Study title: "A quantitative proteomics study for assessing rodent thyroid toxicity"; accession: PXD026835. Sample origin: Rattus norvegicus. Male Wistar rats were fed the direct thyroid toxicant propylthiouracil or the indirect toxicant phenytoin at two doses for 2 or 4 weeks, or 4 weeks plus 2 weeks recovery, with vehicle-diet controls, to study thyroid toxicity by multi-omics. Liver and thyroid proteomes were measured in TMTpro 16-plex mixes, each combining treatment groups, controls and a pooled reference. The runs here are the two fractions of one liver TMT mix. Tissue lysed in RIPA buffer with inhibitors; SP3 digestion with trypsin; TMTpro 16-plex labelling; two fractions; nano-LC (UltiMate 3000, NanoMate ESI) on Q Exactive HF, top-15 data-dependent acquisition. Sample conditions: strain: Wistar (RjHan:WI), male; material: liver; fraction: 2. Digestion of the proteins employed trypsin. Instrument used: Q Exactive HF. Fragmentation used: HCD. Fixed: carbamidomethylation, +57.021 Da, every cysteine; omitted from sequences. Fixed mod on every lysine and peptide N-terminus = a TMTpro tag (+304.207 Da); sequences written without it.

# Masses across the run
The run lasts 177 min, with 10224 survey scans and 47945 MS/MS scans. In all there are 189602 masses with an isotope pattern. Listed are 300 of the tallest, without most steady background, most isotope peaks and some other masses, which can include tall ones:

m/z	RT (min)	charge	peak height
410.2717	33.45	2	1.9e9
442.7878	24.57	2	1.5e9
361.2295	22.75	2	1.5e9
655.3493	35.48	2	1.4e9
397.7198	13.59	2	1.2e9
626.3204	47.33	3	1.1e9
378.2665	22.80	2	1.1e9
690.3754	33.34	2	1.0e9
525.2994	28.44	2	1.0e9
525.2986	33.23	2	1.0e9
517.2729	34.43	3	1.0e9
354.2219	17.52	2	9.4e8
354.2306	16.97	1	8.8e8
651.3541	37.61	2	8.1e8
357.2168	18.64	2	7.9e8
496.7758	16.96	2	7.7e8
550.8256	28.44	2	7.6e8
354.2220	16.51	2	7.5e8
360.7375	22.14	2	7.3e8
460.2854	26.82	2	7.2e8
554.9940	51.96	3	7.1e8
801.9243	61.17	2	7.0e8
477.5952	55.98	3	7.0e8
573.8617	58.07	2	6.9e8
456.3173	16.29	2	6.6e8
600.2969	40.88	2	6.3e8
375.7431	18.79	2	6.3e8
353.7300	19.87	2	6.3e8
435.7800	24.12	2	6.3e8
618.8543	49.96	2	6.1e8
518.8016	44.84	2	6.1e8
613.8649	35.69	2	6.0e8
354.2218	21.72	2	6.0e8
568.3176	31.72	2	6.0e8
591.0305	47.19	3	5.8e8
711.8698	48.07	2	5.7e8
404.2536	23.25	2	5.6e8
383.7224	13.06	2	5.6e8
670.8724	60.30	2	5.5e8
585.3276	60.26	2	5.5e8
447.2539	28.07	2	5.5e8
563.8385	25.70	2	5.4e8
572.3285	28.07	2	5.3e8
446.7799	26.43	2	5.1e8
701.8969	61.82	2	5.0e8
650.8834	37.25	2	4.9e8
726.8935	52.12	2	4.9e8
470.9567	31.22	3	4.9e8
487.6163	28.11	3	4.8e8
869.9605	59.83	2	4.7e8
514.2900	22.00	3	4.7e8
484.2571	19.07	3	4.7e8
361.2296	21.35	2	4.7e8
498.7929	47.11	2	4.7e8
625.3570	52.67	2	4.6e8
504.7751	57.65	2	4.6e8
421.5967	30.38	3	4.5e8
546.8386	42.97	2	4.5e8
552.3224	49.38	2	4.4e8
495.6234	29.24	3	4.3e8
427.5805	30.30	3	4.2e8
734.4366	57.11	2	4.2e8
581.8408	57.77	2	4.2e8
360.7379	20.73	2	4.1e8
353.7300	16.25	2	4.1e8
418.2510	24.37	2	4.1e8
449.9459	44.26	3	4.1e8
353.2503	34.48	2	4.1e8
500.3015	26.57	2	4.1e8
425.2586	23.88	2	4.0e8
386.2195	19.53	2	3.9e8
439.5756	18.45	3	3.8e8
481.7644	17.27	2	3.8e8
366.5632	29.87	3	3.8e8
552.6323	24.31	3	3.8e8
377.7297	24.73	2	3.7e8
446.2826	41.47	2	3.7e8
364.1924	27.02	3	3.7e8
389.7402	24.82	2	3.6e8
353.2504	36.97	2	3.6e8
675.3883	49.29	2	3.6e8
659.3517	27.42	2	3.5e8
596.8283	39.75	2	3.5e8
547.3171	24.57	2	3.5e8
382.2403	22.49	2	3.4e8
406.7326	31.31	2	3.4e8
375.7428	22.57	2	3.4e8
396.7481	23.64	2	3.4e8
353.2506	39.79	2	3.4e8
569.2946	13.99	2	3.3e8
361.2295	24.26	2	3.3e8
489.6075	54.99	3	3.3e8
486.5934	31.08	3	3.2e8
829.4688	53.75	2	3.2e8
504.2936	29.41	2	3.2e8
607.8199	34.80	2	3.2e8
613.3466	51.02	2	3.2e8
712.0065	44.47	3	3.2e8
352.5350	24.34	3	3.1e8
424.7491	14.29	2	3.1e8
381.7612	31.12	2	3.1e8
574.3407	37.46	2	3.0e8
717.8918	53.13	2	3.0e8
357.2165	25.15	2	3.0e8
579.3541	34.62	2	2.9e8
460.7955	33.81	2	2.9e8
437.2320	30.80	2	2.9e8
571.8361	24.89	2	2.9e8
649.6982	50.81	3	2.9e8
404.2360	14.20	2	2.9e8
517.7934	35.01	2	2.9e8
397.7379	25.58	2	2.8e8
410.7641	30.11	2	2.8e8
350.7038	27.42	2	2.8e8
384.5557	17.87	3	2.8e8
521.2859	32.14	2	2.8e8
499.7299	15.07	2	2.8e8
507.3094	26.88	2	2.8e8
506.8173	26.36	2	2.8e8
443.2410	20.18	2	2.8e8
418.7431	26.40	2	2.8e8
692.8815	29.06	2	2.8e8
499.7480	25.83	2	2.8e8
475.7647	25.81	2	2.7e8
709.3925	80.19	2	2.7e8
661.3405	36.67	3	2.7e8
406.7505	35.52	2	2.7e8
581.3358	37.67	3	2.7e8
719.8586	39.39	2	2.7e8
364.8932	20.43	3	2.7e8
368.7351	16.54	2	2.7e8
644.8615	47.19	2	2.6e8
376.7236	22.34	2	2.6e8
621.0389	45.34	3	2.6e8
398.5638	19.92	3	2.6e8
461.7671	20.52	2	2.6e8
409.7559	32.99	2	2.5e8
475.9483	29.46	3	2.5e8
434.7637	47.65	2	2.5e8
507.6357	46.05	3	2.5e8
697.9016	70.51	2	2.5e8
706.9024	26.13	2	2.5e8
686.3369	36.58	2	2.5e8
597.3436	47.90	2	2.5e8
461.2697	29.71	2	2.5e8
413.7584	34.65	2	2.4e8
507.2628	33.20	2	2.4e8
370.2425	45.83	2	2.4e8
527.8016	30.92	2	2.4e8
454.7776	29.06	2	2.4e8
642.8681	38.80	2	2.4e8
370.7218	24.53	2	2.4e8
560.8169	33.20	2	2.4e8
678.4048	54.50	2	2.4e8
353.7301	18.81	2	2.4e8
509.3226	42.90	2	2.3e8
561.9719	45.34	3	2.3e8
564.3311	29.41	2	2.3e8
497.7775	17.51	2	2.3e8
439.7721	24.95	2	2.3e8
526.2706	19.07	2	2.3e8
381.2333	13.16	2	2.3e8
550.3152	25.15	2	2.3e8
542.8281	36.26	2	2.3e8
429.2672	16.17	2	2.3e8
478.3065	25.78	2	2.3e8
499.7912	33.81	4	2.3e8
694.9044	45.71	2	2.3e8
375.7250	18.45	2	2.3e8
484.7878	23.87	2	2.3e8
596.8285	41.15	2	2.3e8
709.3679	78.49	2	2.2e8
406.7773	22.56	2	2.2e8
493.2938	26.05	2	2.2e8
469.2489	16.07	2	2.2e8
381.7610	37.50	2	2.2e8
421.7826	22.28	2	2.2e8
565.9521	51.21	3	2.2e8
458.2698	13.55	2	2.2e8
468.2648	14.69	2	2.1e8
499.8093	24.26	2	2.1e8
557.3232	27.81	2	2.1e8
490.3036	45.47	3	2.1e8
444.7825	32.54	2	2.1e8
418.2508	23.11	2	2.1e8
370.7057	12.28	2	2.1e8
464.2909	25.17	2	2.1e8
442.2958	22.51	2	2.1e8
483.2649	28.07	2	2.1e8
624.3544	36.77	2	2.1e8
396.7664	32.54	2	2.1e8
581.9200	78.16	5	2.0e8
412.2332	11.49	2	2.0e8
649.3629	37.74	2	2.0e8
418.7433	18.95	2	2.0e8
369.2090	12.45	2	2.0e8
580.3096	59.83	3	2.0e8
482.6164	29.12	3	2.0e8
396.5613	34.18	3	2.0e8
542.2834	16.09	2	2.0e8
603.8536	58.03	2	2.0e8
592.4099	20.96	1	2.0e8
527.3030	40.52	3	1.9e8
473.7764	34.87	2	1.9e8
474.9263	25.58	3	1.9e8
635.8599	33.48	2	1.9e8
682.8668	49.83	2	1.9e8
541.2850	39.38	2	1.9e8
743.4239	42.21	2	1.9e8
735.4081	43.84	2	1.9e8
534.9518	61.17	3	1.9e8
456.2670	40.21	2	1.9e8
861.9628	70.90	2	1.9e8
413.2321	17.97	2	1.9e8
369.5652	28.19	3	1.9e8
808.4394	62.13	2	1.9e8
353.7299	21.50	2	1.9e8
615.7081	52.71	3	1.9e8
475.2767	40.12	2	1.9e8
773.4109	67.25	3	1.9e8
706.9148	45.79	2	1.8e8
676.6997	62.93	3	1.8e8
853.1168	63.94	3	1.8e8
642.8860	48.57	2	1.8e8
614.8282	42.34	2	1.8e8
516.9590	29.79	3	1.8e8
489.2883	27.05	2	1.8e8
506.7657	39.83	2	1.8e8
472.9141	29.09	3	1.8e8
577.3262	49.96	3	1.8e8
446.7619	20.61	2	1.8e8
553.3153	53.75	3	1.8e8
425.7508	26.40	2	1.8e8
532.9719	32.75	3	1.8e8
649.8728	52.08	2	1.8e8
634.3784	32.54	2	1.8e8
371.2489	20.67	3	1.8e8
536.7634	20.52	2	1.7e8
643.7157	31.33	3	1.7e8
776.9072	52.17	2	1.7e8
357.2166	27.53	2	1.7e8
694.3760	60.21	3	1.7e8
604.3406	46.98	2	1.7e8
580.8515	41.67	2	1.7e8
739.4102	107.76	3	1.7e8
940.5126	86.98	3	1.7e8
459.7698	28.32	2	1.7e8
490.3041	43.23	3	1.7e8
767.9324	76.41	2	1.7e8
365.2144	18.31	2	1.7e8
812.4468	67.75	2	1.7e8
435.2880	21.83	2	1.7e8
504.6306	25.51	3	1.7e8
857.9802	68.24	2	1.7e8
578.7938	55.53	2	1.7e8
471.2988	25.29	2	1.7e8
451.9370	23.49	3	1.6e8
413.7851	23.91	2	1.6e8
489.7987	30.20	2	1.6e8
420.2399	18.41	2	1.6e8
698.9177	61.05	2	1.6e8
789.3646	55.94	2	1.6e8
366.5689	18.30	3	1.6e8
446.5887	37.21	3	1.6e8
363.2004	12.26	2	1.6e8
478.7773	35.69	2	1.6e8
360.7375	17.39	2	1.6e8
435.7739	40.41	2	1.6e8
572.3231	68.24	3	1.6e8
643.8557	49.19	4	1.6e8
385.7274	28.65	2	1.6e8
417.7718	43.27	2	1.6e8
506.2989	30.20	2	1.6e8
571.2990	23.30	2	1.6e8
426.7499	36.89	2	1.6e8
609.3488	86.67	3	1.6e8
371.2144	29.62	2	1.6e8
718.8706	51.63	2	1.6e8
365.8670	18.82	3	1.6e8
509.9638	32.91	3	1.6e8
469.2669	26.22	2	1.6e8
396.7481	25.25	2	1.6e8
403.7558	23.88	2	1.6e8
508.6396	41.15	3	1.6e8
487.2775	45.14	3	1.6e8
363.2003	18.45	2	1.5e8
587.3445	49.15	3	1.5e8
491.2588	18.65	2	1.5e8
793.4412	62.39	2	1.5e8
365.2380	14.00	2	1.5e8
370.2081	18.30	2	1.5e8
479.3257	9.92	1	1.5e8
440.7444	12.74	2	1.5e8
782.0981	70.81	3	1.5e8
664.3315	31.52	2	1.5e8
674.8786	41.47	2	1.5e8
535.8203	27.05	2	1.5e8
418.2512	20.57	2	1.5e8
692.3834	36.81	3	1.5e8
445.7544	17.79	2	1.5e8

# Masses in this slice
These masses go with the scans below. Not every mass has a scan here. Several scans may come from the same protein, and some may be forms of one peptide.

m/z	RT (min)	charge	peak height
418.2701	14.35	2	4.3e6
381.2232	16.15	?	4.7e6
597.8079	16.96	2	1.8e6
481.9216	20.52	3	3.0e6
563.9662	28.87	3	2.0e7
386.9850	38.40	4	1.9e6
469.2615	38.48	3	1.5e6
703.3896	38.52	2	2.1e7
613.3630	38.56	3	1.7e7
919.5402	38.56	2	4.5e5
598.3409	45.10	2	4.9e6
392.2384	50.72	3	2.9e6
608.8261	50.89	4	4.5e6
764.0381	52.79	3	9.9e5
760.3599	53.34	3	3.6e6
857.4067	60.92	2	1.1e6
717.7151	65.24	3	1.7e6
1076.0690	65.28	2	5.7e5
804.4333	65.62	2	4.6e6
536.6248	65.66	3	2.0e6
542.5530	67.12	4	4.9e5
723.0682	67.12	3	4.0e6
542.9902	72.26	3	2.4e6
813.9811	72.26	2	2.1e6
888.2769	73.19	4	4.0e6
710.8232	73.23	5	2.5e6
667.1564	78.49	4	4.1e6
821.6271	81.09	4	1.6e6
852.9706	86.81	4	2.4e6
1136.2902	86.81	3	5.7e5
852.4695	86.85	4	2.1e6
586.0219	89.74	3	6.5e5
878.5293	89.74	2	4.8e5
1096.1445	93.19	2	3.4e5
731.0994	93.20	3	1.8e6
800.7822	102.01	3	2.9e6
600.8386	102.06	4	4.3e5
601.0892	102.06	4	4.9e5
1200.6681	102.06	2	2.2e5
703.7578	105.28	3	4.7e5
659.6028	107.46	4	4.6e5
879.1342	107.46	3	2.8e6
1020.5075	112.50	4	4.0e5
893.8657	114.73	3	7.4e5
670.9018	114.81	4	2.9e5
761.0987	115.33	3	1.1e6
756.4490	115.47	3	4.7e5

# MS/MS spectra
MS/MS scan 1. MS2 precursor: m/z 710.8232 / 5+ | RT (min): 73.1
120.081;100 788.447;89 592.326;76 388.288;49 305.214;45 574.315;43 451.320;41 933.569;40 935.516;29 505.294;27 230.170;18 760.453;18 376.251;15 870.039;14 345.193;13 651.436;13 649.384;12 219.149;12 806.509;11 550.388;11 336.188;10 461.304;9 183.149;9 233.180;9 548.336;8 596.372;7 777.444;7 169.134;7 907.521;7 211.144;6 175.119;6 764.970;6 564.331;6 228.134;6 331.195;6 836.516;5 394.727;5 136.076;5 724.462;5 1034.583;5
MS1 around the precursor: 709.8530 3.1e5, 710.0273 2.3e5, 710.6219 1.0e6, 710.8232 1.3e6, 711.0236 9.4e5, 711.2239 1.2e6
Suggested sequence: AESPVFVQTDKPIYKPGQTVK with an M+1 precursor
Confidence: 0.99
Source protein: Alpha-1-macroglobulin (A1m, Q63041)
Assignments:
- 120.081: immonium F
- 136.076: immonium Y
- 183.149: int PI-CO
- 211.144: int PI
- 228.134: int VQ
- 305.214: tag ion
- 376.251: b1
- 451.320: y1
- 505.294: b2
- 548.336: int DK
- 550.388: y2
- 564.331: a3
- 574.315: b3-H2O
- 592.326: b3
- 596.372: int YK
- 649.384: int TDK
- 651.436: y3
- 724.462: y11^3+
- 760.453: a5
- 764.970: y8^2+
- 777.444: int QTDK
- 788.447: b5
- 806.509: int KPIY
- 836.516: y5
- 870.039: y10^2+
- 907.521: a6
- 933.569: y6
- 935.516: b6
- 1034.583: b7

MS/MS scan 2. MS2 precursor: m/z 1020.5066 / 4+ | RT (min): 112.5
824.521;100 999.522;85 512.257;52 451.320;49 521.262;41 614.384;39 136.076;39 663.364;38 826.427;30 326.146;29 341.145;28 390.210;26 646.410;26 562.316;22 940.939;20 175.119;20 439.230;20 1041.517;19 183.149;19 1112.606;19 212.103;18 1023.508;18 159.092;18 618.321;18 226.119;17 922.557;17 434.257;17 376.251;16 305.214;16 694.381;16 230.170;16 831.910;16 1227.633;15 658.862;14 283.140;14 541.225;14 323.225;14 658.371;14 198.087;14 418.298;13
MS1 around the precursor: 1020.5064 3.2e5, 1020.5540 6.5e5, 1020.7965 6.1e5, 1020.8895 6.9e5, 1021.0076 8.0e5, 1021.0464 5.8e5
Suggested sequence: EQTYNTLLCPQDAELQENWTLDLPANVVEGSAR
Confidence: 0.90
Source protein: Alpha-1-macroglobulin (A1m, Q63041)
Assignments:
- 136.076: immonium Y
- 159.092: immonium W
- 175.119: y1
- 283.140: int PAN
- 305.214: tag ion
- 341.145: int PQD
- 390.210: y4
- 434.257: b1
- 541.225: int PQDAE
- 562.316: b2
- 618.321: y6
- 663.364: b3
- 826.427: b4
- 999.522: y10
- 1023.508: b6-H2O
- 1041.517: b6
- 1112.606: y11
- 1227.633: y12

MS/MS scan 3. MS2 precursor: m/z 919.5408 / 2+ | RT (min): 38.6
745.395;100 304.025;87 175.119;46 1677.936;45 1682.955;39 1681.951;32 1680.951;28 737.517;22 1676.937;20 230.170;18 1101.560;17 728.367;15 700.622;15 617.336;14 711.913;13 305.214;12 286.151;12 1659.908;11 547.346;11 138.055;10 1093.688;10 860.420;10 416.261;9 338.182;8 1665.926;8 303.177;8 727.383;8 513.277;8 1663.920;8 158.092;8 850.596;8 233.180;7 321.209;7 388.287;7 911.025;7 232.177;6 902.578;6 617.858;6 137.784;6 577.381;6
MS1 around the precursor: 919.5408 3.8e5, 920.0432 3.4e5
Suggested sequence: KLQDQSNIQR
Confidence: 0.99
Source protein: Alpha-1-macroglobulin (A1m, Q63041)
Assignments:
- 158.092: y1-NH3
- 175.119: y1
- 286.151: y2-NH3
- 303.177: y2
- 305.214: tag ion
- 416.261: y3
- 513.277: y4-NH3
- 617.336: y5
- 711.913: b7^2+
- 727.383: y6-H2O
- 728.367: y6-NH3
- 737.517: b1
- 745.395: y6
- 850.596: b2
- 860.420: y7
- 911.025: parent-NH3^2+
- 1093.688: b4
- 1101.560: y9

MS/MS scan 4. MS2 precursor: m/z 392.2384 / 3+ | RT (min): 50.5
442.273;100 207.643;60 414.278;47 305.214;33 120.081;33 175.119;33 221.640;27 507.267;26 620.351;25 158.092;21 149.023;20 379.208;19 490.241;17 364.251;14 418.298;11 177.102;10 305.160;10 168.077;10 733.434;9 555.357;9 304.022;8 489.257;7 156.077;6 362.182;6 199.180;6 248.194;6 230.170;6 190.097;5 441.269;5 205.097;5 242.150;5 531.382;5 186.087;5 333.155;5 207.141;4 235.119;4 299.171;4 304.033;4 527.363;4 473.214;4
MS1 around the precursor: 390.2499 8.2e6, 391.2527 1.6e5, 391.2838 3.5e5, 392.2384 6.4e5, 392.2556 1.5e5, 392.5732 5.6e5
Suggested sequence: HLLQGFR
Confidence: 0.99
Source protein: Alpha-2-HS-glycoprotein (Ahsg, P24090)
Assignments:
- 120.081: immonium F
- 158.092: y1-NH3
- 175.119: y1
- 177.102: int GF-CO
- 186.087: int QG
- 205.097: int GF
- 221.640: b1^2+
- 242.150: int LQ
- 299.171: int LQG
- 305.160: y2-NH3
- 305.214: tag ion
- 333.155: int QGF
- 362.182: y3-NH3
- 379.208: y3
- 414.278: a1
- 442.273: b1
- 489.257: y4-H2O
- 490.241: y4-NH3
- 507.267: y4
- 527.363: a2
- 555.357: b2
- 620.351: y5
- 733.434: y6

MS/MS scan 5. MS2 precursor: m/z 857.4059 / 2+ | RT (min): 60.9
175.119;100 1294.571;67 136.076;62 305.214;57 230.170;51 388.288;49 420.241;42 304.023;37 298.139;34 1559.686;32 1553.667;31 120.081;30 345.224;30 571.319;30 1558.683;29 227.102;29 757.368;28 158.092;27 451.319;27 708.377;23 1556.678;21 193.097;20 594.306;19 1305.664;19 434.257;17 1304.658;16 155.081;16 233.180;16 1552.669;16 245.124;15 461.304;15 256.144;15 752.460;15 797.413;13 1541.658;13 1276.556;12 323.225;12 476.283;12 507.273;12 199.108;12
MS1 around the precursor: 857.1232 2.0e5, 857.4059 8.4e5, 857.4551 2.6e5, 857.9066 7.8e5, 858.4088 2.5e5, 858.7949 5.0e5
Suggested sequence: DSSYCSSFTISR
Confidence: 0.99
Source protein: Alpha-1-macroglobulin (A1m, Q63041)
Assignments:
- 120.081: immonium F
- 136.076: immonium Y
- 158.092: y1-NH3
- 175.119: y1
- 245.124: y2-NH3
- 305.214: tag ion
- 420.241: b1
- 476.283: y4
- 507.273: b2
- 594.306: b3
- 757.368: b4
- 797.413: y7
- 1276.556: y11-H2O
- 1294.571: y11

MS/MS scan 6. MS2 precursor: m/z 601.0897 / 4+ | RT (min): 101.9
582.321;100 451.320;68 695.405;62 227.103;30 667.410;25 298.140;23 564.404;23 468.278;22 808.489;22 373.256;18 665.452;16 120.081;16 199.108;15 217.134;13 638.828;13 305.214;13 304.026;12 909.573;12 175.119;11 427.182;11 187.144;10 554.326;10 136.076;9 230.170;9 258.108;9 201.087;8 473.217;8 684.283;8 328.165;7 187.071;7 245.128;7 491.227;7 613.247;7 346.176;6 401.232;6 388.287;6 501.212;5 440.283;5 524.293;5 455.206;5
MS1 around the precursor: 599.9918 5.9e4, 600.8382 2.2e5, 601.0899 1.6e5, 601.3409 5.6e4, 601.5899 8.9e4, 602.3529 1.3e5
Suggested sequence: YNILPEAEGEAPFTLK with an M+1 precursor
Confidence: 0.99
Source protein: Alpha-1-macroglobulin (A1m, Q63041)
Assignments:
- 120.081: immonium F
- 136.076: immonium Y
- 187.071: int EG
- 199.108: int PE-CO
- 201.087: int EA
- 217.134: int PF-CO
- 227.103: int PE
- 245.128: int PF
- 258.108: int AEG
- 298.140: int PEA
- 305.214: tag ion
- 328.165: int PFT-H2O
- 346.176: int PFT
- 427.182: int PEAE
- 440.283: a1
- 451.320: y1
- 468.278: b1
- 554.326: a2
- 564.404: y2
- 582.321: b2
- 613.247: int PEAEGE
- 665.452: y3
- 667.410: a3
- 695.405: b3
- 808.489: b4
- 909.573: y5

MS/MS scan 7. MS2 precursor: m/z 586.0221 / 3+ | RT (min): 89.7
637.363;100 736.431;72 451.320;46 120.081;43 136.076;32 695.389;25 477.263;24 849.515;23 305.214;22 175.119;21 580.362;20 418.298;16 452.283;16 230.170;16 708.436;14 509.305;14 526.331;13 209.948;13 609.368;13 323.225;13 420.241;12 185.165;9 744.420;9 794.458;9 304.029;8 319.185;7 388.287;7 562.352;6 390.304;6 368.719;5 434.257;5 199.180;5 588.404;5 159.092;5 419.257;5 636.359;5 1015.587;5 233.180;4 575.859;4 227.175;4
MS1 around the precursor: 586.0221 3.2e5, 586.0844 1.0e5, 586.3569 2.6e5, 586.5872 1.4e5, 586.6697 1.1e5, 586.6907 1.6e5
Suggested sequence: FGQVLLVDEK
Confidence: 0.99
Source protein: Alpha-1-macroglobulin (A1m, Q63041)
Assignments:
- 120.081: immonium F
- 199.180: int LL-CO
- 227.175: int LL
- 305.214: tag ion
- 451.320: y1
- 452.283: b1
- 509.305: b2
- 562.352: y2-H2O
- 580.362: y2
- 609.368: a3
- 637.363: b3
- 695.389: y3
- 708.436: a4
- 736.431: b4
- 794.458: y4
- 849.515: b5

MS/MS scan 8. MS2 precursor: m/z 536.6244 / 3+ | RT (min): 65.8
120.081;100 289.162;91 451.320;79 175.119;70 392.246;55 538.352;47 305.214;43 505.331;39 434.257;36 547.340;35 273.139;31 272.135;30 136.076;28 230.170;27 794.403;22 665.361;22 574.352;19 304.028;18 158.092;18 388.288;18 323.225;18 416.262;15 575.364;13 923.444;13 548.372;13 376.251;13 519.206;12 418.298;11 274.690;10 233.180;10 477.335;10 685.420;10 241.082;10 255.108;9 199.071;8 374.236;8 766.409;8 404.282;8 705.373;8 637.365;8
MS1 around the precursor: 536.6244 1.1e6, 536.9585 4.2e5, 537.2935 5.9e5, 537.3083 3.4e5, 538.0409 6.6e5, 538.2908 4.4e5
Suggested sequence: SICEEFSK
Confidence: 0.99
Source protein: Alpha-1-macroglobulin (A1m, Q63041)
Assignments:
- 120.081: immonium F
- 305.214: tag ion
- 392.246: b1
- 451.320: y1
- 477.335: a2
- 505.331: b2
- 538.352: y2
- 637.365: a3
- 665.361: b3
- 685.420: y3
- 766.409: a4
- 794.403: b4
- 923.444: b5

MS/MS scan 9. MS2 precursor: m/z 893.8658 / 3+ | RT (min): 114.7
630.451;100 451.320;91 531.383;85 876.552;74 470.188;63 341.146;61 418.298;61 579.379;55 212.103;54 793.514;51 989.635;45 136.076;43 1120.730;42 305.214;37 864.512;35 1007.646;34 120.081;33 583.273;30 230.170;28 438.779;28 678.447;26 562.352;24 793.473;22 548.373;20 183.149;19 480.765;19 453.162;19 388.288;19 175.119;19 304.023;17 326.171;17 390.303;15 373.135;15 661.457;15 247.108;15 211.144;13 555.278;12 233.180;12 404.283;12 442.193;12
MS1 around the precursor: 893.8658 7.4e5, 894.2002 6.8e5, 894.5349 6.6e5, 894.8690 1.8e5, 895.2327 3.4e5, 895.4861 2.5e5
Suggested sequence: LIVYTILPNEELIADVQK
Confidence: 0.99
Source protein: Alpha-1-macroglobulin (A1m, Q63041)
Assignments:
- 136.076: immonium Y
- 183.149: int LP-CO
- 211.144: int LP
- 212.103: int PN
- 305.214: tag ion
- 341.146: int PNE
- 373.135: int NEE
- 390.303: a1
- 418.298: b1
- 451.320: y1
- 470.188: int PNEE
- 531.383: b2
- 562.352: y2-NH3
- 579.379: y2
- 583.273: int PNEEL
- 630.451: b3
- 678.447: y3
- 793.473: y4
- 793.514: b4
- 864.512: y5
- 876.552: b5-H2O
- 989.635: b6-H2O
- 1007.646: b6
- 1120.730: b7

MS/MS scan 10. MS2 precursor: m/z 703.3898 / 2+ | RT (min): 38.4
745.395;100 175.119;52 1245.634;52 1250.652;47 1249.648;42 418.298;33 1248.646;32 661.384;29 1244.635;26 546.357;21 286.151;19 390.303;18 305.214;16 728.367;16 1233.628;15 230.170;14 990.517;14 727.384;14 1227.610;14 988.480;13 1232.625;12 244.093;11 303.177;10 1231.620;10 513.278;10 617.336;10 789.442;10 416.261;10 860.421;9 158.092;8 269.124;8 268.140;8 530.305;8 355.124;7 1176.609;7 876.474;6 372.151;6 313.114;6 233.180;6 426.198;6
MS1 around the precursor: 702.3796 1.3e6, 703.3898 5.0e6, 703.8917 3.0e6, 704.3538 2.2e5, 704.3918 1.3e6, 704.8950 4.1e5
Relative to scan 3, the neutral mass is about 432.30 Da lighter. Shared peaks include scan 3's y1, y2, y3, y5, y6 and y7. Moved by the same mass: that scan's b2 to 418.298 (b1 here), b4 to 661.384 (b3 here).
Suggested sequence: LQDQSNIQR
Confidence: 0.99
Source protein: Alpha-1-macroglobulin (A1m, Q63041)
Assignments:
- 158.092: y1-NH3
- 175.119: y1
- 244.093: int QD
- 286.151: y2-NH3
- 303.177: y2
- 305.214: tag ion
- 372.151: int QDQ
- 390.303: a1
- 416.261: y3
- 418.298: b1
- 513.278: y4-NH3
- 530.305: y4
- 546.357: b2
- 617.336: y5
- 661.384: b3
- 727.384: y6-H2O
- 728.367: y6-NH3
- 745.395: y6
- 789.442: b4
- 860.421: y7
- 876.474: b5
- 988.480: y8
- 990.517: b6

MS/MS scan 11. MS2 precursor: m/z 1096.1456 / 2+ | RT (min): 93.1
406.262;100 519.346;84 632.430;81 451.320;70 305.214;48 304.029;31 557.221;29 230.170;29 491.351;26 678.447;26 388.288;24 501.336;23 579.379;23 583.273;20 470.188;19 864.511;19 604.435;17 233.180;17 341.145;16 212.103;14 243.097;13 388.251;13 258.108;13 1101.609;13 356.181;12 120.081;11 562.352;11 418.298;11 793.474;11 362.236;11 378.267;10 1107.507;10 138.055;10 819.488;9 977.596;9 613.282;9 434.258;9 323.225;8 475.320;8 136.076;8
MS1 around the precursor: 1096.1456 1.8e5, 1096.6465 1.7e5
Compared with scan 9, the neutral mass is about 488.30 Da lighter. The peaks in common include that scan's y1, y2, y3, y4 and y5. Shifted by that mass: that scan's b6 to 519.346 (b2 here), b7 to 632.430 (b3 here).
Suggested sequence: TILPNEELIADVQK
Confidence: 0.99
Source protein: Alpha-1-macroglobulin (A1m, Q63041)
Assignments:
- 212.103: int PN
- 305.214: tag ion
- 341.145: int PNE
- 378.267: a1
- 406.262: b1
- 451.320: y1
- 470.188: int PNEE
- 491.351: a2
- 501.336: b2-H2O
- 519.346: b2
- 562.352: y2-NH3
- 579.379: y2
- 583.273: int PNEEL
- 604.435: a3
- 632.430: b3
- 678.447: y3
- 793.474: y4
- 864.511: y5
- 977.596: y6
- 1101.609: b7

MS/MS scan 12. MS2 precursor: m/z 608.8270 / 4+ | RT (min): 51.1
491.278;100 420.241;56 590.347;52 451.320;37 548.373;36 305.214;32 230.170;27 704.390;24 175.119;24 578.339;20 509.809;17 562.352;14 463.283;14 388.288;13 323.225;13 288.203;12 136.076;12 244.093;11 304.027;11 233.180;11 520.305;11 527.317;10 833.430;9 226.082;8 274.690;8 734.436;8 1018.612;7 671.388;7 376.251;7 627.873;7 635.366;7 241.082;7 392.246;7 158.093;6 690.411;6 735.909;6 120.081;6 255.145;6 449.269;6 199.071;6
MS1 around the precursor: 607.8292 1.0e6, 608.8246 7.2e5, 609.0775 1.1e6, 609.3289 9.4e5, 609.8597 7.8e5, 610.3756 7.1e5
Suggested sequence: DAVNEEESVHWQRPK
Confidence: 0.99
Source protein: Alpha-1-macroglobulin (A1m, Q63041)
Assignments:
- 226.082: int NE-H2O
- 244.093: int NE
- 274.690: y2^2+
- 305.214: tag ion
- 392.246: a1
- 420.241: b1
- 451.320: y1
- 463.283: a2
- 491.278: b2
- 509.809: y5^2+
- 548.373: y2
- 562.352: a3
- 578.339: y6^2+
- 590.347: b3
- 627.873: y7^2+
- 671.388: y8^2+
- 704.390: b4
- 735.909: y9^2+
- 833.430: b5
- 1018.612: y5

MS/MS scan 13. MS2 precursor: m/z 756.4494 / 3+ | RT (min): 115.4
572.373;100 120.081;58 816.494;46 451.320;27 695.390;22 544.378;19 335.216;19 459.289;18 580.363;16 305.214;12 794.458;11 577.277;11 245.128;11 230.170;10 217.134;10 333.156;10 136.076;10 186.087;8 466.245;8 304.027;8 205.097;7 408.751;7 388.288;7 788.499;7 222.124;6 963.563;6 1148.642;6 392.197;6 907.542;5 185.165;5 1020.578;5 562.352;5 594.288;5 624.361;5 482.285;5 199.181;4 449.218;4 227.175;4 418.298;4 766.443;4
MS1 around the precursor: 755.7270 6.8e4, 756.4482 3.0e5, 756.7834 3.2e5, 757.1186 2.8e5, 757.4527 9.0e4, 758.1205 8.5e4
Compared with scan 7, the neutral mass is about 511.28 Da heavier. Recurring here: that scan's y1, y2, y3 and y4. Moved by the same mass: that scan's b1 to 963.563 (b6 here), b2 to 1020.578 (b7 here), b3 to 1148.642 (b8 here).
Suggested sequence: PGLPFFGQVLLVDEK
Confidence: 0.99
Source protein: Alpha-1-macroglobulin (A1m, Q63041)
Assignments:
- 120.081: immonium F
- 186.087: int GQ
- 199.181: int LL-CO
- 205.097: int FG
- 217.134: int PF-CO
- 227.175: int LL
- 245.128: int PF
- 305.214: tag ion
- 333.156: int FGQ
- 392.197: int PFF
- 449.218: int PFFG
- 451.320: y1
- 459.289: b2
- 544.378: a3
- 562.352: y2-H2O
- 572.373: b3
- 577.277: int PFFGQ
- 580.363: y2
- 695.390: y3
- 788.499: a5
- 794.458: y4
- 816.494: b5
- 907.542: y5
- 963.563: b6
- 1020.578: b7
- 1148.642: b8

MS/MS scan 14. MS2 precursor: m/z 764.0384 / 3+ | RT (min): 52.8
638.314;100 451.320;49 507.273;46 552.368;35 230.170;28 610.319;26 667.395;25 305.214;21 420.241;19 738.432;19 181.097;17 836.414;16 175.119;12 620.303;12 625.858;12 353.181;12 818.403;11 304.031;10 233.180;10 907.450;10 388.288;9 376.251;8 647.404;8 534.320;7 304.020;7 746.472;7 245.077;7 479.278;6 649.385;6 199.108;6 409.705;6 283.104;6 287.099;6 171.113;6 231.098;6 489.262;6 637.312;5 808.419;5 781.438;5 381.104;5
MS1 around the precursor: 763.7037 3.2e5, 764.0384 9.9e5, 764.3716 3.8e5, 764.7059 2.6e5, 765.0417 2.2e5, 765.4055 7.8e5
Suggested sequence: DSMPTATEGNDEADTK
Confidence: 0.99
Source protein: Selenocysteine-specific elongation factor (Eefsec, A0A8I6AN39)
Assignments:
- 171.113: int PT-CO
- 181.097: int PT-H2O
- 199.108: int PT
- 231.098: int TE
- 245.077: int DE
- 287.099: int GND
- 305.214: tag ion
- 420.241: b1
- 451.320: y1
- 479.278: a2
- 489.262: b2-H2O
- 507.273: b2
- 552.368: y2
- 610.319: a3
- 620.303: b3-H2O
- 638.314: b3
- 649.385: y3-H2O
- 667.395: y3
- 738.432: y4
- 808.419: a5
- 818.403: b5-H2O
- 836.414: b5
- 907.450: b6

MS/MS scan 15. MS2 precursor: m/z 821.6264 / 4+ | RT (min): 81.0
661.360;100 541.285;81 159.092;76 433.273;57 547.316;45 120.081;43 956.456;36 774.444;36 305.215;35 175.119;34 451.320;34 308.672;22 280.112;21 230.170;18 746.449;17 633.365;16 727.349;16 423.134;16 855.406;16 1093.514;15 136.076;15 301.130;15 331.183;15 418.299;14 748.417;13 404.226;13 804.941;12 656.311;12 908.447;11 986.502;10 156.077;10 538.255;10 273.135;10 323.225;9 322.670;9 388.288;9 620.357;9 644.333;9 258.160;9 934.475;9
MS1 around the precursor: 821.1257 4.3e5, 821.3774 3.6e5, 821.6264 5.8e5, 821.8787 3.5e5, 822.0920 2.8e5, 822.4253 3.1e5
Suggested sequence: QNNICFDNWWVDEYHTQADHSAAR with an M+2 precursor
Confidence: 0.98
Source protein: Alpha-1-macroglobulin (A1m, Q63041)
Assignments:
- 120.081: immonium F
- 136.076: immonium Y
- 159.092: immonium W
- 175.119: y1
- 273.135: int NW-CO
- 301.130: int NW
- 305.215: tag ion
- 404.226: y4
- 423.134: int CFD
- 433.273: b1
- 538.255: y10-H2O^2+
- 541.285: y5
- 547.316: b2
- 633.365: a3
- 644.333: b3-NH3
- 656.311: y6
- 661.360: b3
- 727.349: y7
- 746.449: a4
- 774.444: b4
- 855.406: y8
- 934.475: b5
- 956.456: y9
- 1093.514: y10

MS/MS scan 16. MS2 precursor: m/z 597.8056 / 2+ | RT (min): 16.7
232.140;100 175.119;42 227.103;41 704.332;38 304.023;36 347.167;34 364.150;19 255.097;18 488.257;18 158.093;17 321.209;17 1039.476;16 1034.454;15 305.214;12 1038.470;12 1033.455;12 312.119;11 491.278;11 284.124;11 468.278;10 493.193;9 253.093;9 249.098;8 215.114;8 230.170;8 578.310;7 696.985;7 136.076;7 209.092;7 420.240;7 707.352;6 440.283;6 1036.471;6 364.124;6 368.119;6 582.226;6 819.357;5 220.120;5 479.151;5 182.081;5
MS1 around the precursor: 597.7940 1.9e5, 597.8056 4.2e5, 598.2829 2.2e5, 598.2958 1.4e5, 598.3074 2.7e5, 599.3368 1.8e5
Suggested sequence: ADSENQAR
Confidence: 0.98
Source protein: Elongation factor-like GTPase 1 (Efl1, A6JCK4)
Assignments:
- 158.093: y1-NH3
- 175.119: y1
- 305.214: tag ion
- 488.257: y4
- 491.278: b2
- 578.310: b3
- 704.332: y6
- 707.352: b4
- 819.357: y7

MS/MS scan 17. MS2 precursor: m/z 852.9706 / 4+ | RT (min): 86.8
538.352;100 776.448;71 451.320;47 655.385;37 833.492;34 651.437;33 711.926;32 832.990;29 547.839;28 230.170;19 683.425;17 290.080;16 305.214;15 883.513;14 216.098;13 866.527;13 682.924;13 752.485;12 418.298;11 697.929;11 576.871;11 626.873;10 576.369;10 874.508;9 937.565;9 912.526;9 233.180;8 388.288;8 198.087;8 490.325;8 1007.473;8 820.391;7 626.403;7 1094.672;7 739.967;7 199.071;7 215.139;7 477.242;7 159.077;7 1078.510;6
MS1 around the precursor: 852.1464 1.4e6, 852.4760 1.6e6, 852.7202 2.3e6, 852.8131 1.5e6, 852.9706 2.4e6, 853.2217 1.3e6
Suggested sequence: IKEDGTGIELTGTGSCEIANTLSK with an M+2 precursor
Confidence: 0.99
Source protein: Alpha-1-macroglobulin (A1m, Q63041)
Assignments:
- 159.077: int GT
- 198.087: int NT-H2O
- 215.139: int LT
- 216.098: int NT
- 290.080: int CE
- 305.214: tag ion
- 418.298: b1
- 451.320: y1
- 490.325: b3^2+
- 538.352: y2
- 547.839: b4^2+
- 626.873: b6^2+
- 651.437: y3
- 655.385: b7^2+
- 711.926: b8^2+
- 752.485: y4
- 776.448: b9^2+
- 832.990: b10^2+
- 833.492: b10^2+ 13C
- 866.527: y5
- 874.508: b11-H2O^2+
- 883.513: b11^2+
- 937.565: y6
- 1094.672: b4

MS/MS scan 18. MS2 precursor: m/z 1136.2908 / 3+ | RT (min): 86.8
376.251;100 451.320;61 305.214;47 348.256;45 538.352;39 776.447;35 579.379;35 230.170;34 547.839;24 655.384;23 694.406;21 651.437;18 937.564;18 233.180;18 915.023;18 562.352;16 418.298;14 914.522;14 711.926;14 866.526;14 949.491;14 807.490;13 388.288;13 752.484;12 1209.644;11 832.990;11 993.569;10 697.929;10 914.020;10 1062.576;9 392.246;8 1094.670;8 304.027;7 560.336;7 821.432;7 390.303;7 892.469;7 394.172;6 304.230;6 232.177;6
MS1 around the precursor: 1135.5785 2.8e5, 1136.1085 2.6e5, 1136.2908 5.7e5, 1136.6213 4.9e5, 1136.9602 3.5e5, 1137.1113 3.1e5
Suggested sequence: IKEDGTGIELTGTGSCEIANTLSK
Confidence: 0.99
Source protein: Alpha-1-macroglobulin (A1m, Q63041)
Assignments:
- 305.214: tag ion
- 390.303: a1
- 418.298: b1
- 451.320: y1
- 538.352: y2
- 547.839: b4^2+
- 651.437: y3
- 655.384: b7^2+
- 711.926: b8^2+
- 752.484: y4
- 776.447: b9^2+
- 821.432: y13^2+
- 832.990: b10^2+
- 866.526: y5
- 937.564: y6
- 1094.670: b4

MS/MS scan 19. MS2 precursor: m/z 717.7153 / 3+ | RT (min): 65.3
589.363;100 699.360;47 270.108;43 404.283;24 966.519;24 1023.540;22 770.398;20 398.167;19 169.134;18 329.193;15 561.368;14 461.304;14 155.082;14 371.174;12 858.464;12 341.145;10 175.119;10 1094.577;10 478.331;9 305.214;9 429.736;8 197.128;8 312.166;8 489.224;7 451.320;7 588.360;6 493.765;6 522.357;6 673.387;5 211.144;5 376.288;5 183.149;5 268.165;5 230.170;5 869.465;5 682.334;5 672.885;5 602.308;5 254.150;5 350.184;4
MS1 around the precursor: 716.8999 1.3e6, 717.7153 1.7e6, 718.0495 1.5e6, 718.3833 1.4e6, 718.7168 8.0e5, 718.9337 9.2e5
Suggested sequence: VGQPGDAGAAGPVAPLCPGR
Confidence: 0.99
Source protein: Alpha-2-HS-glycoprotein (Ahsg, P24090)
Assignments:
- 155.082: int PG
- 169.134: int PV-CO
- 175.119: y1
- 183.149: int PL-CO
- 197.128: int PV
- 211.144: int PL
- 254.150: int GPV
- 268.165: int PVA
- 270.108: int PGD
- 305.214: tag ion
- 312.166: y3-NH3
- 329.193: y3
- 341.145: int PGDA
- 350.184: y6^2+
- 371.174: int PLC
- 376.288: a1
- 398.167: int QPGD
- 404.283: b1
- 461.304: b2
- 489.224: y4
- 561.368: a3
- 589.363: b3
- 602.308: y5
- 682.334: y6-NH3
- 699.360: y6
- 770.398: y7
- 858.464: b6
- 869.465: y8
- 966.519: y9
- 1023.540: y10
- 1094.577: y11

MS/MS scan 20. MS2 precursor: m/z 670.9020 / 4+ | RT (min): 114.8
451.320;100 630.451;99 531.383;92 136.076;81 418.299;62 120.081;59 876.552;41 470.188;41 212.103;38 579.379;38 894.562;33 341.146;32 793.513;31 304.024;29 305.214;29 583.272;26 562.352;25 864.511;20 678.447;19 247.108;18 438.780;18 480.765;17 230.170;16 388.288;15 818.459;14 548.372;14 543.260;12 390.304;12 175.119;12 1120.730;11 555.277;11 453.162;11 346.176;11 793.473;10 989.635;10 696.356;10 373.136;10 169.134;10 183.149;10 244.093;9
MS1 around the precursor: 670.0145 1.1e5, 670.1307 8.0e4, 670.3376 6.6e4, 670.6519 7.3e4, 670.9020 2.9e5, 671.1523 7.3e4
Suggested sequence: LIVYTILPNEELIADVQK with an M+1 precursor
Confidence: 0.99
Source protein: Alpha-1-macroglobulin (A1m, Q63041)
Assignments:
- 136.076: immonium Y
- 212.103: int PN
- 244.093: int NE
- 305.214: tag ion
- 341.146: int PNE
- 373.136: int NEE
- 390.304: a1
- 418.299: b1
- 451.320: y1
- 470.188: int PNEE
- 531.383: b2
- 562.352: y2-NH3
- 579.379: y2
- 583.272: int PNEEL
- 630.451: b3
- 678.447: y3
- 696.356: int PNEELI
- 793.473: y4
- 793.513: b4
- 864.511: y5
- 876.552: b5-H2O
- 894.562: b5
- 989.635: b6-H2O
- 1120.730: b7

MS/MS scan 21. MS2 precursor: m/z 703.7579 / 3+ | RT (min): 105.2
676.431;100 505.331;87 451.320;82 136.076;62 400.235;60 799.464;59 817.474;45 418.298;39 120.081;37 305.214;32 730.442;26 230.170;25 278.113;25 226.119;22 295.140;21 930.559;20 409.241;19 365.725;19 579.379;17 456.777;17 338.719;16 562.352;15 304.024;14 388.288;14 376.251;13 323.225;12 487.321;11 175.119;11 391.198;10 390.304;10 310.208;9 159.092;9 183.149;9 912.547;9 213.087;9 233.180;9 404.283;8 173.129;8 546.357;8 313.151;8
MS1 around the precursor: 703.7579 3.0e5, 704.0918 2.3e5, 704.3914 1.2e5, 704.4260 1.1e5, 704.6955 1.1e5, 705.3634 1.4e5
Suggested sequence: LSPQSIYNLLPQK
Confidence: 0.99
Source protein: Alpha-1-macroglobulin (A1m, Q63041)
Assignments:
- 136.076: immonium Y
- 226.119: int PQ
- 278.113: int YN
- 295.140: int SPQ-H2O
- 305.214: tag ion
- 313.151: int SPQ
- 338.719: y3^2+
- 390.304: a1
- 391.198: int IYN
- 418.298: b1
- 451.320: y1
- 487.321: b2-H2O
- 505.331: b2
- 562.352: y2-NH3
- 579.379: y2
- 676.431: y3
- 730.442: b4
- 799.464: b5-H2O
- 817.474: b5
- 912.547: b6-H2O
- 930.559: b6

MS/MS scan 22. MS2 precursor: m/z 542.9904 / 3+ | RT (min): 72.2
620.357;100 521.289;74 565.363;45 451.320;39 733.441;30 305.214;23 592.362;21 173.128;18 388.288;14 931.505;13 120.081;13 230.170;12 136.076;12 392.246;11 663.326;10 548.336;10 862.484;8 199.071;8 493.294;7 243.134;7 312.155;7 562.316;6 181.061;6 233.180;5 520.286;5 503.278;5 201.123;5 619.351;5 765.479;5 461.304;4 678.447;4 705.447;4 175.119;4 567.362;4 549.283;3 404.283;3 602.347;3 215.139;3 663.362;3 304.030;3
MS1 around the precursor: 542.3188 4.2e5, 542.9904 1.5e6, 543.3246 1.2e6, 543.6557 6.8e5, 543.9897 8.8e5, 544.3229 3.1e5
Suggested sequence: SEVLESLNK
Confidence: 0.99
Source protein: Alpha-1-macroglobulin (A1m, Q63041)
Assignments:
- 173.128: int SL-CO
- 201.123: int SL
- 215.139: int LE-CO
- 243.134: int LE
- 305.214: tag ion
- 392.246: b1
- 451.320: y1
- 493.294: a2
- 503.278: b2-H2O
- 521.289: b2
- 548.336: y2-NH3
- 565.363: y2
- 592.362: a3
- 602.347: b3-H2O
- 620.357: b3
- 678.447: y3
- 705.447: a4
- 733.441: b4
- 765.479: y4
- 862.484: b5
- 931.505: b6-H2O

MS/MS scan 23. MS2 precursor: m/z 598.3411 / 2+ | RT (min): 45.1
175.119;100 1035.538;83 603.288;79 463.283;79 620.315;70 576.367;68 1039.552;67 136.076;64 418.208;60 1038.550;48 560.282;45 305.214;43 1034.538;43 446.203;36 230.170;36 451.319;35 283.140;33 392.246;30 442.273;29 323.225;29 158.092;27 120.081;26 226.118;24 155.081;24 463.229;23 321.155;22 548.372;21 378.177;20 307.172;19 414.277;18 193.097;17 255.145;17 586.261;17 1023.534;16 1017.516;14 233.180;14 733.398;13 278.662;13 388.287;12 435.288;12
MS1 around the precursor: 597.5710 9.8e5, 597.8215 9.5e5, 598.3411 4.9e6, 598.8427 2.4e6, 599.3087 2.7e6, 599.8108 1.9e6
Suggested sequence: SAIPGAGYR
Confidence: 0.98
Source protein: Alpha-1-macroglobulin (A1m, Q63041)
Assignments:
- 136.076: immonium Y
- 155.081: int PG
- 158.092: y1-NH3
- 175.119: y1
- 226.118: int PGA
- 283.140: int PGAG
- 305.214: tag ion
- 321.155: y2-NH3
- 378.177: y3-NH3
- 392.246: b1
- 435.288: a2
- 446.203: int PGAGY
- 463.283: b2
- 548.372: a3
- 576.367: b3
- 603.288: y6-NH3
- 620.315: y6
- 733.398: y7

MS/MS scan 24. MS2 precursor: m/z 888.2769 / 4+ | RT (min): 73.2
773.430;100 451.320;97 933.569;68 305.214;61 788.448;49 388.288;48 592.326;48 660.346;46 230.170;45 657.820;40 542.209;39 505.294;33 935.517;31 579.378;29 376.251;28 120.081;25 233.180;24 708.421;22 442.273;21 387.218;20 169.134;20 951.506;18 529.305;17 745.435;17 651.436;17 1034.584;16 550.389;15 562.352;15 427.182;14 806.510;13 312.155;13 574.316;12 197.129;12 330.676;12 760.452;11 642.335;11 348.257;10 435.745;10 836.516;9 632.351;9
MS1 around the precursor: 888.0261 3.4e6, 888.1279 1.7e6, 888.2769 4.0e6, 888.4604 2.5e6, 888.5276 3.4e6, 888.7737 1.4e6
Suggested sequence: AESPVFVQTDKPIYKPGQTVK with an M+1 precursor
Confidence: 0.99
Source protein: Alpha-1-macroglobulin (A1m, Q63041)
Assignments:
- 120.081: immonium F
- 305.214: tag ion
- 348.257: a1
- 376.251: b1
- 451.320: y1
- 505.294: b2
- 550.389: y2
- 574.316: b3-H2O
- 592.326: b3
- 651.436: y3
- 760.452: a5
- 788.448: b5
- 806.510: int KPIY
- 836.516: y5
- 933.569: y6
- 935.517: b6
- 1034.584: b7

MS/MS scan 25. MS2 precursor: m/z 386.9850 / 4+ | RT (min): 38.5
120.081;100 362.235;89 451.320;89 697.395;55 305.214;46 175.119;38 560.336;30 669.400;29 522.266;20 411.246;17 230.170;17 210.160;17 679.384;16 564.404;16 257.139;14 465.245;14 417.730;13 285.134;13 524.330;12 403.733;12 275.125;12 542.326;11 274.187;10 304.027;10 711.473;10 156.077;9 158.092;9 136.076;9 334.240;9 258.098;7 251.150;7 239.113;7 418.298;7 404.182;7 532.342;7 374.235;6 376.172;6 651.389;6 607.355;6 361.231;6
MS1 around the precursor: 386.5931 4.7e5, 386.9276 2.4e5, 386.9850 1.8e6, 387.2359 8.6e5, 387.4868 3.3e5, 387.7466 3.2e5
Suggested sequence: GPTHHFIK
Confidence: 0.99
Source protein: Alpha-1-macroglobulin (A1m, Q63041)
Assignments:
- 120.081: immonium F
- 239.113: int TH
- 257.139: int HF-CO
- 275.125: int HH
- 285.134: int HF
- 305.214: tag ion
- 334.240: a1
- 362.235: b1
- 376.172: int THH
- 417.730: b5^2+
- 451.320: y1
- 532.342: a3
- 542.326: b3-H2O
- 560.336: b3
- 564.404: y2
- 669.400: a4
- 679.384: b4-H2O
- 697.395: b4
- 711.473: y3

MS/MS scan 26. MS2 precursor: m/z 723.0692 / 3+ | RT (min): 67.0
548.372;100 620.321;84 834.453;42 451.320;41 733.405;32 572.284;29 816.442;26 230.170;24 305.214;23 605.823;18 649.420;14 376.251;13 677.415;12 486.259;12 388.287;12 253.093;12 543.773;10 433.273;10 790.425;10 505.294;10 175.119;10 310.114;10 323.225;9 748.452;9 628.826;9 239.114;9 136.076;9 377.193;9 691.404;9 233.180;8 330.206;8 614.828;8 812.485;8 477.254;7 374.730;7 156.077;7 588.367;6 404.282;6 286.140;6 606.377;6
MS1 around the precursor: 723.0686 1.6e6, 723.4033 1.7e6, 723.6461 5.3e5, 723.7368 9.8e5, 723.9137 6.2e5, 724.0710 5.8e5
Suggested sequence: AEDITHN[Deamidated]GIVYTPK
Confidence: 0.99
Source protein: Alpha-1-macroglobulin (A1m, Q63041)
Assignments:
- 136.076: immonium Y
- 239.114: int TH
- 253.093: int HN[Deamidated]
- 286.140: int N[Deamidated]GI
- 305.214: tag ion
- 310.114: int HN[Deamidated]G
- 376.251: b1
- 451.320: y1
- 477.254: b6-H2O^2+
- 486.259: b6^2+
- 505.294: b2
- 543.773: b7^2+
- 548.372: y2
- 572.284: b8^2+
- 620.321: b3
- 628.826: b9^2+
- 649.420: y3
- 733.405: b4
- 812.485: y4
- 816.442: b5-H2O
- 834.453: b5

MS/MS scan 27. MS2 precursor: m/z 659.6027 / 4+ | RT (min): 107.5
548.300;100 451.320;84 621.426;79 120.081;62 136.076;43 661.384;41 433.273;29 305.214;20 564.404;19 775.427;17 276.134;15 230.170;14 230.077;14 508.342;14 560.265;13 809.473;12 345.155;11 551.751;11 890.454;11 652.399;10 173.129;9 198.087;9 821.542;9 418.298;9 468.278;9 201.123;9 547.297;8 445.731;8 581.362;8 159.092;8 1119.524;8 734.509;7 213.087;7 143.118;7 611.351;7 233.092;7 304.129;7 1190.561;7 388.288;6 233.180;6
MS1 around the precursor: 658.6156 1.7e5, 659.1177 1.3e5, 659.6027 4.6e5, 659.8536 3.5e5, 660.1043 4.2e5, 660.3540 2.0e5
Suggested sequence: QDLNDNDAYSVFQSIGLK
Confidence: 0.99
Source protein: Alpha-1-macroglobulin (A1m, Q63041)
Assignments:
- 120.081: immonium F
- 136.076: immonium Y
- 173.129: int SI-CO
- 201.123: int SI
- 230.077: int ND
- 276.134: int FQ
- 305.214: tag ion
- 433.273: b1
- 451.320: y1
- 548.300: b2
- 564.404: y2
- 621.426: y3
- 661.384: b3
- 734.509: y4
- 775.427: b4
- 821.542: y5
- 890.454: b5
- 1119.524: b7
- 1190.561: b8

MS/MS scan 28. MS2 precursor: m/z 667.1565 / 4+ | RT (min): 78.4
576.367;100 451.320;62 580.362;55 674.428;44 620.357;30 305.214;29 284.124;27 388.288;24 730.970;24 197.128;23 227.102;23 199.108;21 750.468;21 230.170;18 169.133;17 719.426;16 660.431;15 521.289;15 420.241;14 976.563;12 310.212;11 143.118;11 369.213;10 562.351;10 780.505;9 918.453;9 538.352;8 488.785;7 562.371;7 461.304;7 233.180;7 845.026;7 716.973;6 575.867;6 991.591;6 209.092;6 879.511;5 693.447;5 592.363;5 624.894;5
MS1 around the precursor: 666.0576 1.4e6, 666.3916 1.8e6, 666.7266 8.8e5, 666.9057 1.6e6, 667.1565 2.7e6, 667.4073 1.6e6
Suggested sequence: DTVVKPVIVEPEGIEK with an M+1 precursor
Confidence: 0.99
Source protein: Alpha-1-macroglobulin (A1m, Q63041)
Assignments:
- 169.133: int PV-CO
- 197.128: int PV
- 199.108: int EP-CO
- 209.092: int EP-H2O
- 227.102: int EP
- 284.124: int PEG
- 305.214: tag ion
- 310.212: int PVI
- 420.241: b1
- 451.320: y1
- 488.785: y6^2+
- 521.289: b2
- 562.351: y2-H2O
- 576.367: b5^2+
- 580.362: y2
- 592.363: a3
- 620.357: b3
- 624.894: b6^2+
- 674.428: b7^2+
- 693.447: y3
- 719.426: b4
- 730.970: b8^2+
- 750.468: y4
- 780.505: b9^2+
- 845.026: b10^2+
- 879.511: y5
- 976.563: y6

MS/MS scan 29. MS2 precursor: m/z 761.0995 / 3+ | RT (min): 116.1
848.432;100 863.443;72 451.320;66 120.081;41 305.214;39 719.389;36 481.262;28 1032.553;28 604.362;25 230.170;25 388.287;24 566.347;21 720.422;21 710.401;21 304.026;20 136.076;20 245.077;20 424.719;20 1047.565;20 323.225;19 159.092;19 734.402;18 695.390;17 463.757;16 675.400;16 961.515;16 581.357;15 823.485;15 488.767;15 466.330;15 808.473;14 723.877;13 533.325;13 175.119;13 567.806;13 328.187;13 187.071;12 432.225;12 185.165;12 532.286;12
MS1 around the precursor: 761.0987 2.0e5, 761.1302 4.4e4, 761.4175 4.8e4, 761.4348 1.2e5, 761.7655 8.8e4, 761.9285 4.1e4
Suggested sequence: none found

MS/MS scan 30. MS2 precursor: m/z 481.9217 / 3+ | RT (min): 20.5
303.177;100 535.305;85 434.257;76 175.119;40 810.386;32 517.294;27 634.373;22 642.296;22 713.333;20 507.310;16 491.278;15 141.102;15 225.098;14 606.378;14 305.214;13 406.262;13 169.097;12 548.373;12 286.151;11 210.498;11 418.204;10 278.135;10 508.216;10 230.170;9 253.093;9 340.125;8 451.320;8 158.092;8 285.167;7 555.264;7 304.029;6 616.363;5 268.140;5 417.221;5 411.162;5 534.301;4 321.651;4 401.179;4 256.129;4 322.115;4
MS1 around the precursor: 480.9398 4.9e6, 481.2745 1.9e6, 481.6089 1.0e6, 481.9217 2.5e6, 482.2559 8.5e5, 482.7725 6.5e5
Suggested sequence: ETVPASHDQR
Confidence: 0.99
Source protein: Glutathione hydrolase 5 proenzyme (Ggt5, Q9QWE9)
Assignments:
- 141.102: int PA-CO
- 158.092: y1-NH3
- 169.097: int PA
- 175.119: y1
- 225.098: int SH
- 253.093: int HD
- 256.129: int PAS
- 278.135: y4^2+
- 285.167: y2-H2O
- 286.151: y2-NH3
- 303.177: y2
- 305.214: tag ion
- 321.651: y5^2+
- 322.115: int SHD-H2O
- 340.125: int SHD
- 401.179: y3-NH3
- 406.262: a1
- 411.162: int ASHD
- 418.204: y3
- 434.257: b1
- 507.310: a2
- 508.216: int PASHD
- 517.294: b2-H2O
- 535.305: b2
- 555.264: y4
- 606.378: a3
- 616.363: b3-H2O
- 634.373: b3
- 642.296: y5
- 713.333: y6
- 810.386: y7

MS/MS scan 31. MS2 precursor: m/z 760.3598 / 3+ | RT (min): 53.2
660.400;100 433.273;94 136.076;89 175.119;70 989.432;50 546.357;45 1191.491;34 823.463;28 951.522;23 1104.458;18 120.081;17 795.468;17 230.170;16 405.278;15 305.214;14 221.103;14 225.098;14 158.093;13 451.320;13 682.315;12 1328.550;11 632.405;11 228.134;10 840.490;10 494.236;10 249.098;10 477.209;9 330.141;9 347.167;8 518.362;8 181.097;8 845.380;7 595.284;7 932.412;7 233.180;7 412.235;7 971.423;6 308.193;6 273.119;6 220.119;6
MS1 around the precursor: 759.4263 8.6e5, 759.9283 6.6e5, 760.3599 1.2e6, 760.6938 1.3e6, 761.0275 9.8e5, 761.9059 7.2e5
Suggested sequence: QLNYQHSDGSYSTFGDR
Confidence: 0.99
Source protein: Alpha-1-macroglobulin (A1m, Q63041)
Assignments:
- 120.081: immonium F
- 136.076: immonium Y
- 158.093: y1-NH3
- 175.119: y1
- 225.098: int HS
- 228.134: int LN
- 273.119: y2-NH3
- 305.214: tag ion
- 330.141: y3-NH3
- 347.167: y3
- 405.278: a1
- 433.273: b1
- 477.209: y4-NH3
- 494.236: y4
- 518.362: a2
- 546.357: b2
- 595.284: y5
- 632.405: a3
- 660.400: b3
- 682.315: y6
- 795.468: a4
- 823.463: b4
- 845.380: y7
- 932.412: y8
- 951.522: b5
- 971.423: y9-H2O
- 989.432: y9
- 1104.458: y10
- 1191.491: y11
- 1328.550: y12

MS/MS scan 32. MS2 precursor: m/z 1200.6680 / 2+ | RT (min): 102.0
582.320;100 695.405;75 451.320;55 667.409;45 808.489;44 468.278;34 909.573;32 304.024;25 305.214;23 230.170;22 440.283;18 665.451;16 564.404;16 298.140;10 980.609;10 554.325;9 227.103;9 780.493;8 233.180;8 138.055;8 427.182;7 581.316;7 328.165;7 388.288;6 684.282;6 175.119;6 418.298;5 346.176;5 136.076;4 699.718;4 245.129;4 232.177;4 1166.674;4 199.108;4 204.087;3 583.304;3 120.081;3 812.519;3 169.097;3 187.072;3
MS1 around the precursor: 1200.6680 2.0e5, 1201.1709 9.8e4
Suggested sequence: YNILPEAEGEAPFTLK
Confidence: 0.99
Source protein: Alpha-1-macroglobulin (A1m, Q63041)
Assignments:
- 120.081: immonium F
- 136.076: immonium Y
- 169.097: int AP
- 187.072: int EG
- 199.108: int PE-CO
- 227.103: int PE
- 245.129: int PF
- 298.140: int PEA
- 305.214: tag ion
- 328.165: int PFT-H2O
- 346.176: int PFT
- 427.182: int PEAE
- 440.283: a1
- 451.320: y1
- 468.278: b1
- 554.325: a2
- 564.404: y2
- 582.320: b2
- 665.451: y3
- 667.409: a3
- 695.405: b3
- 780.493: a4
- 808.489: b4
- 812.519: y4
- 909.573: y5
- 980.609: y6
- 1166.674: y8

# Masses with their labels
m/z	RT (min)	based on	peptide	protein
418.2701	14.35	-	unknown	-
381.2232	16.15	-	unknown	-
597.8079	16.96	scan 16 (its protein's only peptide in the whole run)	ADSENQAR	Efl1 (rests on one peptide)
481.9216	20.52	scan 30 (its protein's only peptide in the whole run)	ETVPASHDQR	Ggt5 (rests on one peptide)
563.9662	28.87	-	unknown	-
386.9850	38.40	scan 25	GPTHHFIK	A1m
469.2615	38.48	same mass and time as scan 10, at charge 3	LQDQSNIQR	A1m
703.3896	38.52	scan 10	LQDQSNIQR	A1m
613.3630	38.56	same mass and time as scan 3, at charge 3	KLQDQSNIQR	A1m
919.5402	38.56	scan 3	KLQDQSNIQR	A1m
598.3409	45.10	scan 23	SAIPGAGYR	A1m
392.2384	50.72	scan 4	HLLQGFR	Ahsg
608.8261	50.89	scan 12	DAVNEEESVHWQRPK	A1m
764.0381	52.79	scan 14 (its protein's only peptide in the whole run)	DSMPTATEGNDEADTK	Eefsec (rests on one peptide)
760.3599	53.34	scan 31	QLNYQHSDGSYSTFGDR	A1m
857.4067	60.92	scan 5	DSSYCSSFTISR	A1m
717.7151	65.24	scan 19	VGQPGDAGAAGPVAPLCPGR	Ahsg
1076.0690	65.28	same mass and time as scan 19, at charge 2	VGQPGDAGAAGPVAPLCPGR	Ahsg
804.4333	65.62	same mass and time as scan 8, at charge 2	SICEEFSK	A1m
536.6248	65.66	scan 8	SICEEFSK	A1m
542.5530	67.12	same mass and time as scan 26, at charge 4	AEDITHN[Deamidated]GIVYTPK	A1m
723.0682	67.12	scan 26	AEDITHN[Deamidated]GIVYTPK	A1m
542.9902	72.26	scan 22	SEVLESLNK	A1m
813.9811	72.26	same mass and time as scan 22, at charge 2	SEVLESLNK	A1m
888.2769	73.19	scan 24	AESPVFVQTDKPIYKPGQTVK with an M+1 precursor	A1m
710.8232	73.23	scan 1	AESPVFVQTDKPIYKPGQTVK with an M+1 precursor	A1m
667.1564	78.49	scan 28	DTVVKPVIVEPEGIEK with an M+1 precursor	A1m
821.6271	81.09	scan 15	QNNICFDNWWVDEYHTQADHSAAR with an M+2 precursor	A1m
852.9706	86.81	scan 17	IKEDGTGIELTGTGSCEIANTLSK with an M+2 precursor	A1m
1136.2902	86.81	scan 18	IKEDGTGIELTGTGSCEIANTLSK	A1m
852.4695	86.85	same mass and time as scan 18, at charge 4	IKEDGTGIELTGTGSCEIANTLSK	A1m
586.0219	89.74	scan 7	FGQVLLVDEK	A1m
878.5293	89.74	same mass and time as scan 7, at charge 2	FGQVLLVDEK	A1m
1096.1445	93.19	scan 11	TILPNEELIADVQK	A1m
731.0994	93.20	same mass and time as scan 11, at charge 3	TILPNEELIADVQK	A1m
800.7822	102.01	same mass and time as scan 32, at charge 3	YNILPEAEGEAPFTLK	A1m
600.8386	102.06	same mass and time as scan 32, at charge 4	YNILPEAEGEAPFTLK	A1m
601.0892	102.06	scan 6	YNILPEAEGEAPFTLK with an M+1 precursor	A1m
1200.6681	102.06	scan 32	YNILPEAEGEAPFTLK	A1m
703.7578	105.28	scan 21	LSPQSIYNLLPQK	A1m
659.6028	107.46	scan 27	QDLNDNDAYSVFQSIGLK	A1m
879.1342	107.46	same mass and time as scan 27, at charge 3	QDLNDNDAYSVFQSIGLK	A1m
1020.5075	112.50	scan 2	EQTYNTLLCPQDAELQENWTLDLPANVVEGSAR	A1m
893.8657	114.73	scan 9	LIVYTILPNEELIADVQK	A1m
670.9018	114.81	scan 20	LIVYTILPNEELIADVQK with an M+1 precursor	A1m
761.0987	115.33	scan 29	unknown	-
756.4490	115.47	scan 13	PGLPFFGQVLLVDEK	A1m

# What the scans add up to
- Scans 1, 2, 3, 5, 6, 7, 8, 9, 10, 11, 12, 13, 15, 17, 18, 20, 21, 22, 23, 24, 25, 26, 27, 28, 31 and 32: 22 peptides of Alpha-1-macroglobulin (A1m, Q63041). These scans cover residues 82-93, 107-114, 123-143, 284-291, 325-348, 360-374, 426-449, 539-556, 612-624, 645-676, 710-718, 911-959, 1029-1045, 1178-1201, 1353-1368 and 1422-1431 of its 1500 residues.
- Scans 4 and 19: 2 peptides of Alpha-2-HS-glycoprotein (Ahsg, P24090). These scans cover residues 51-57 and 327-346 of its 352 residues.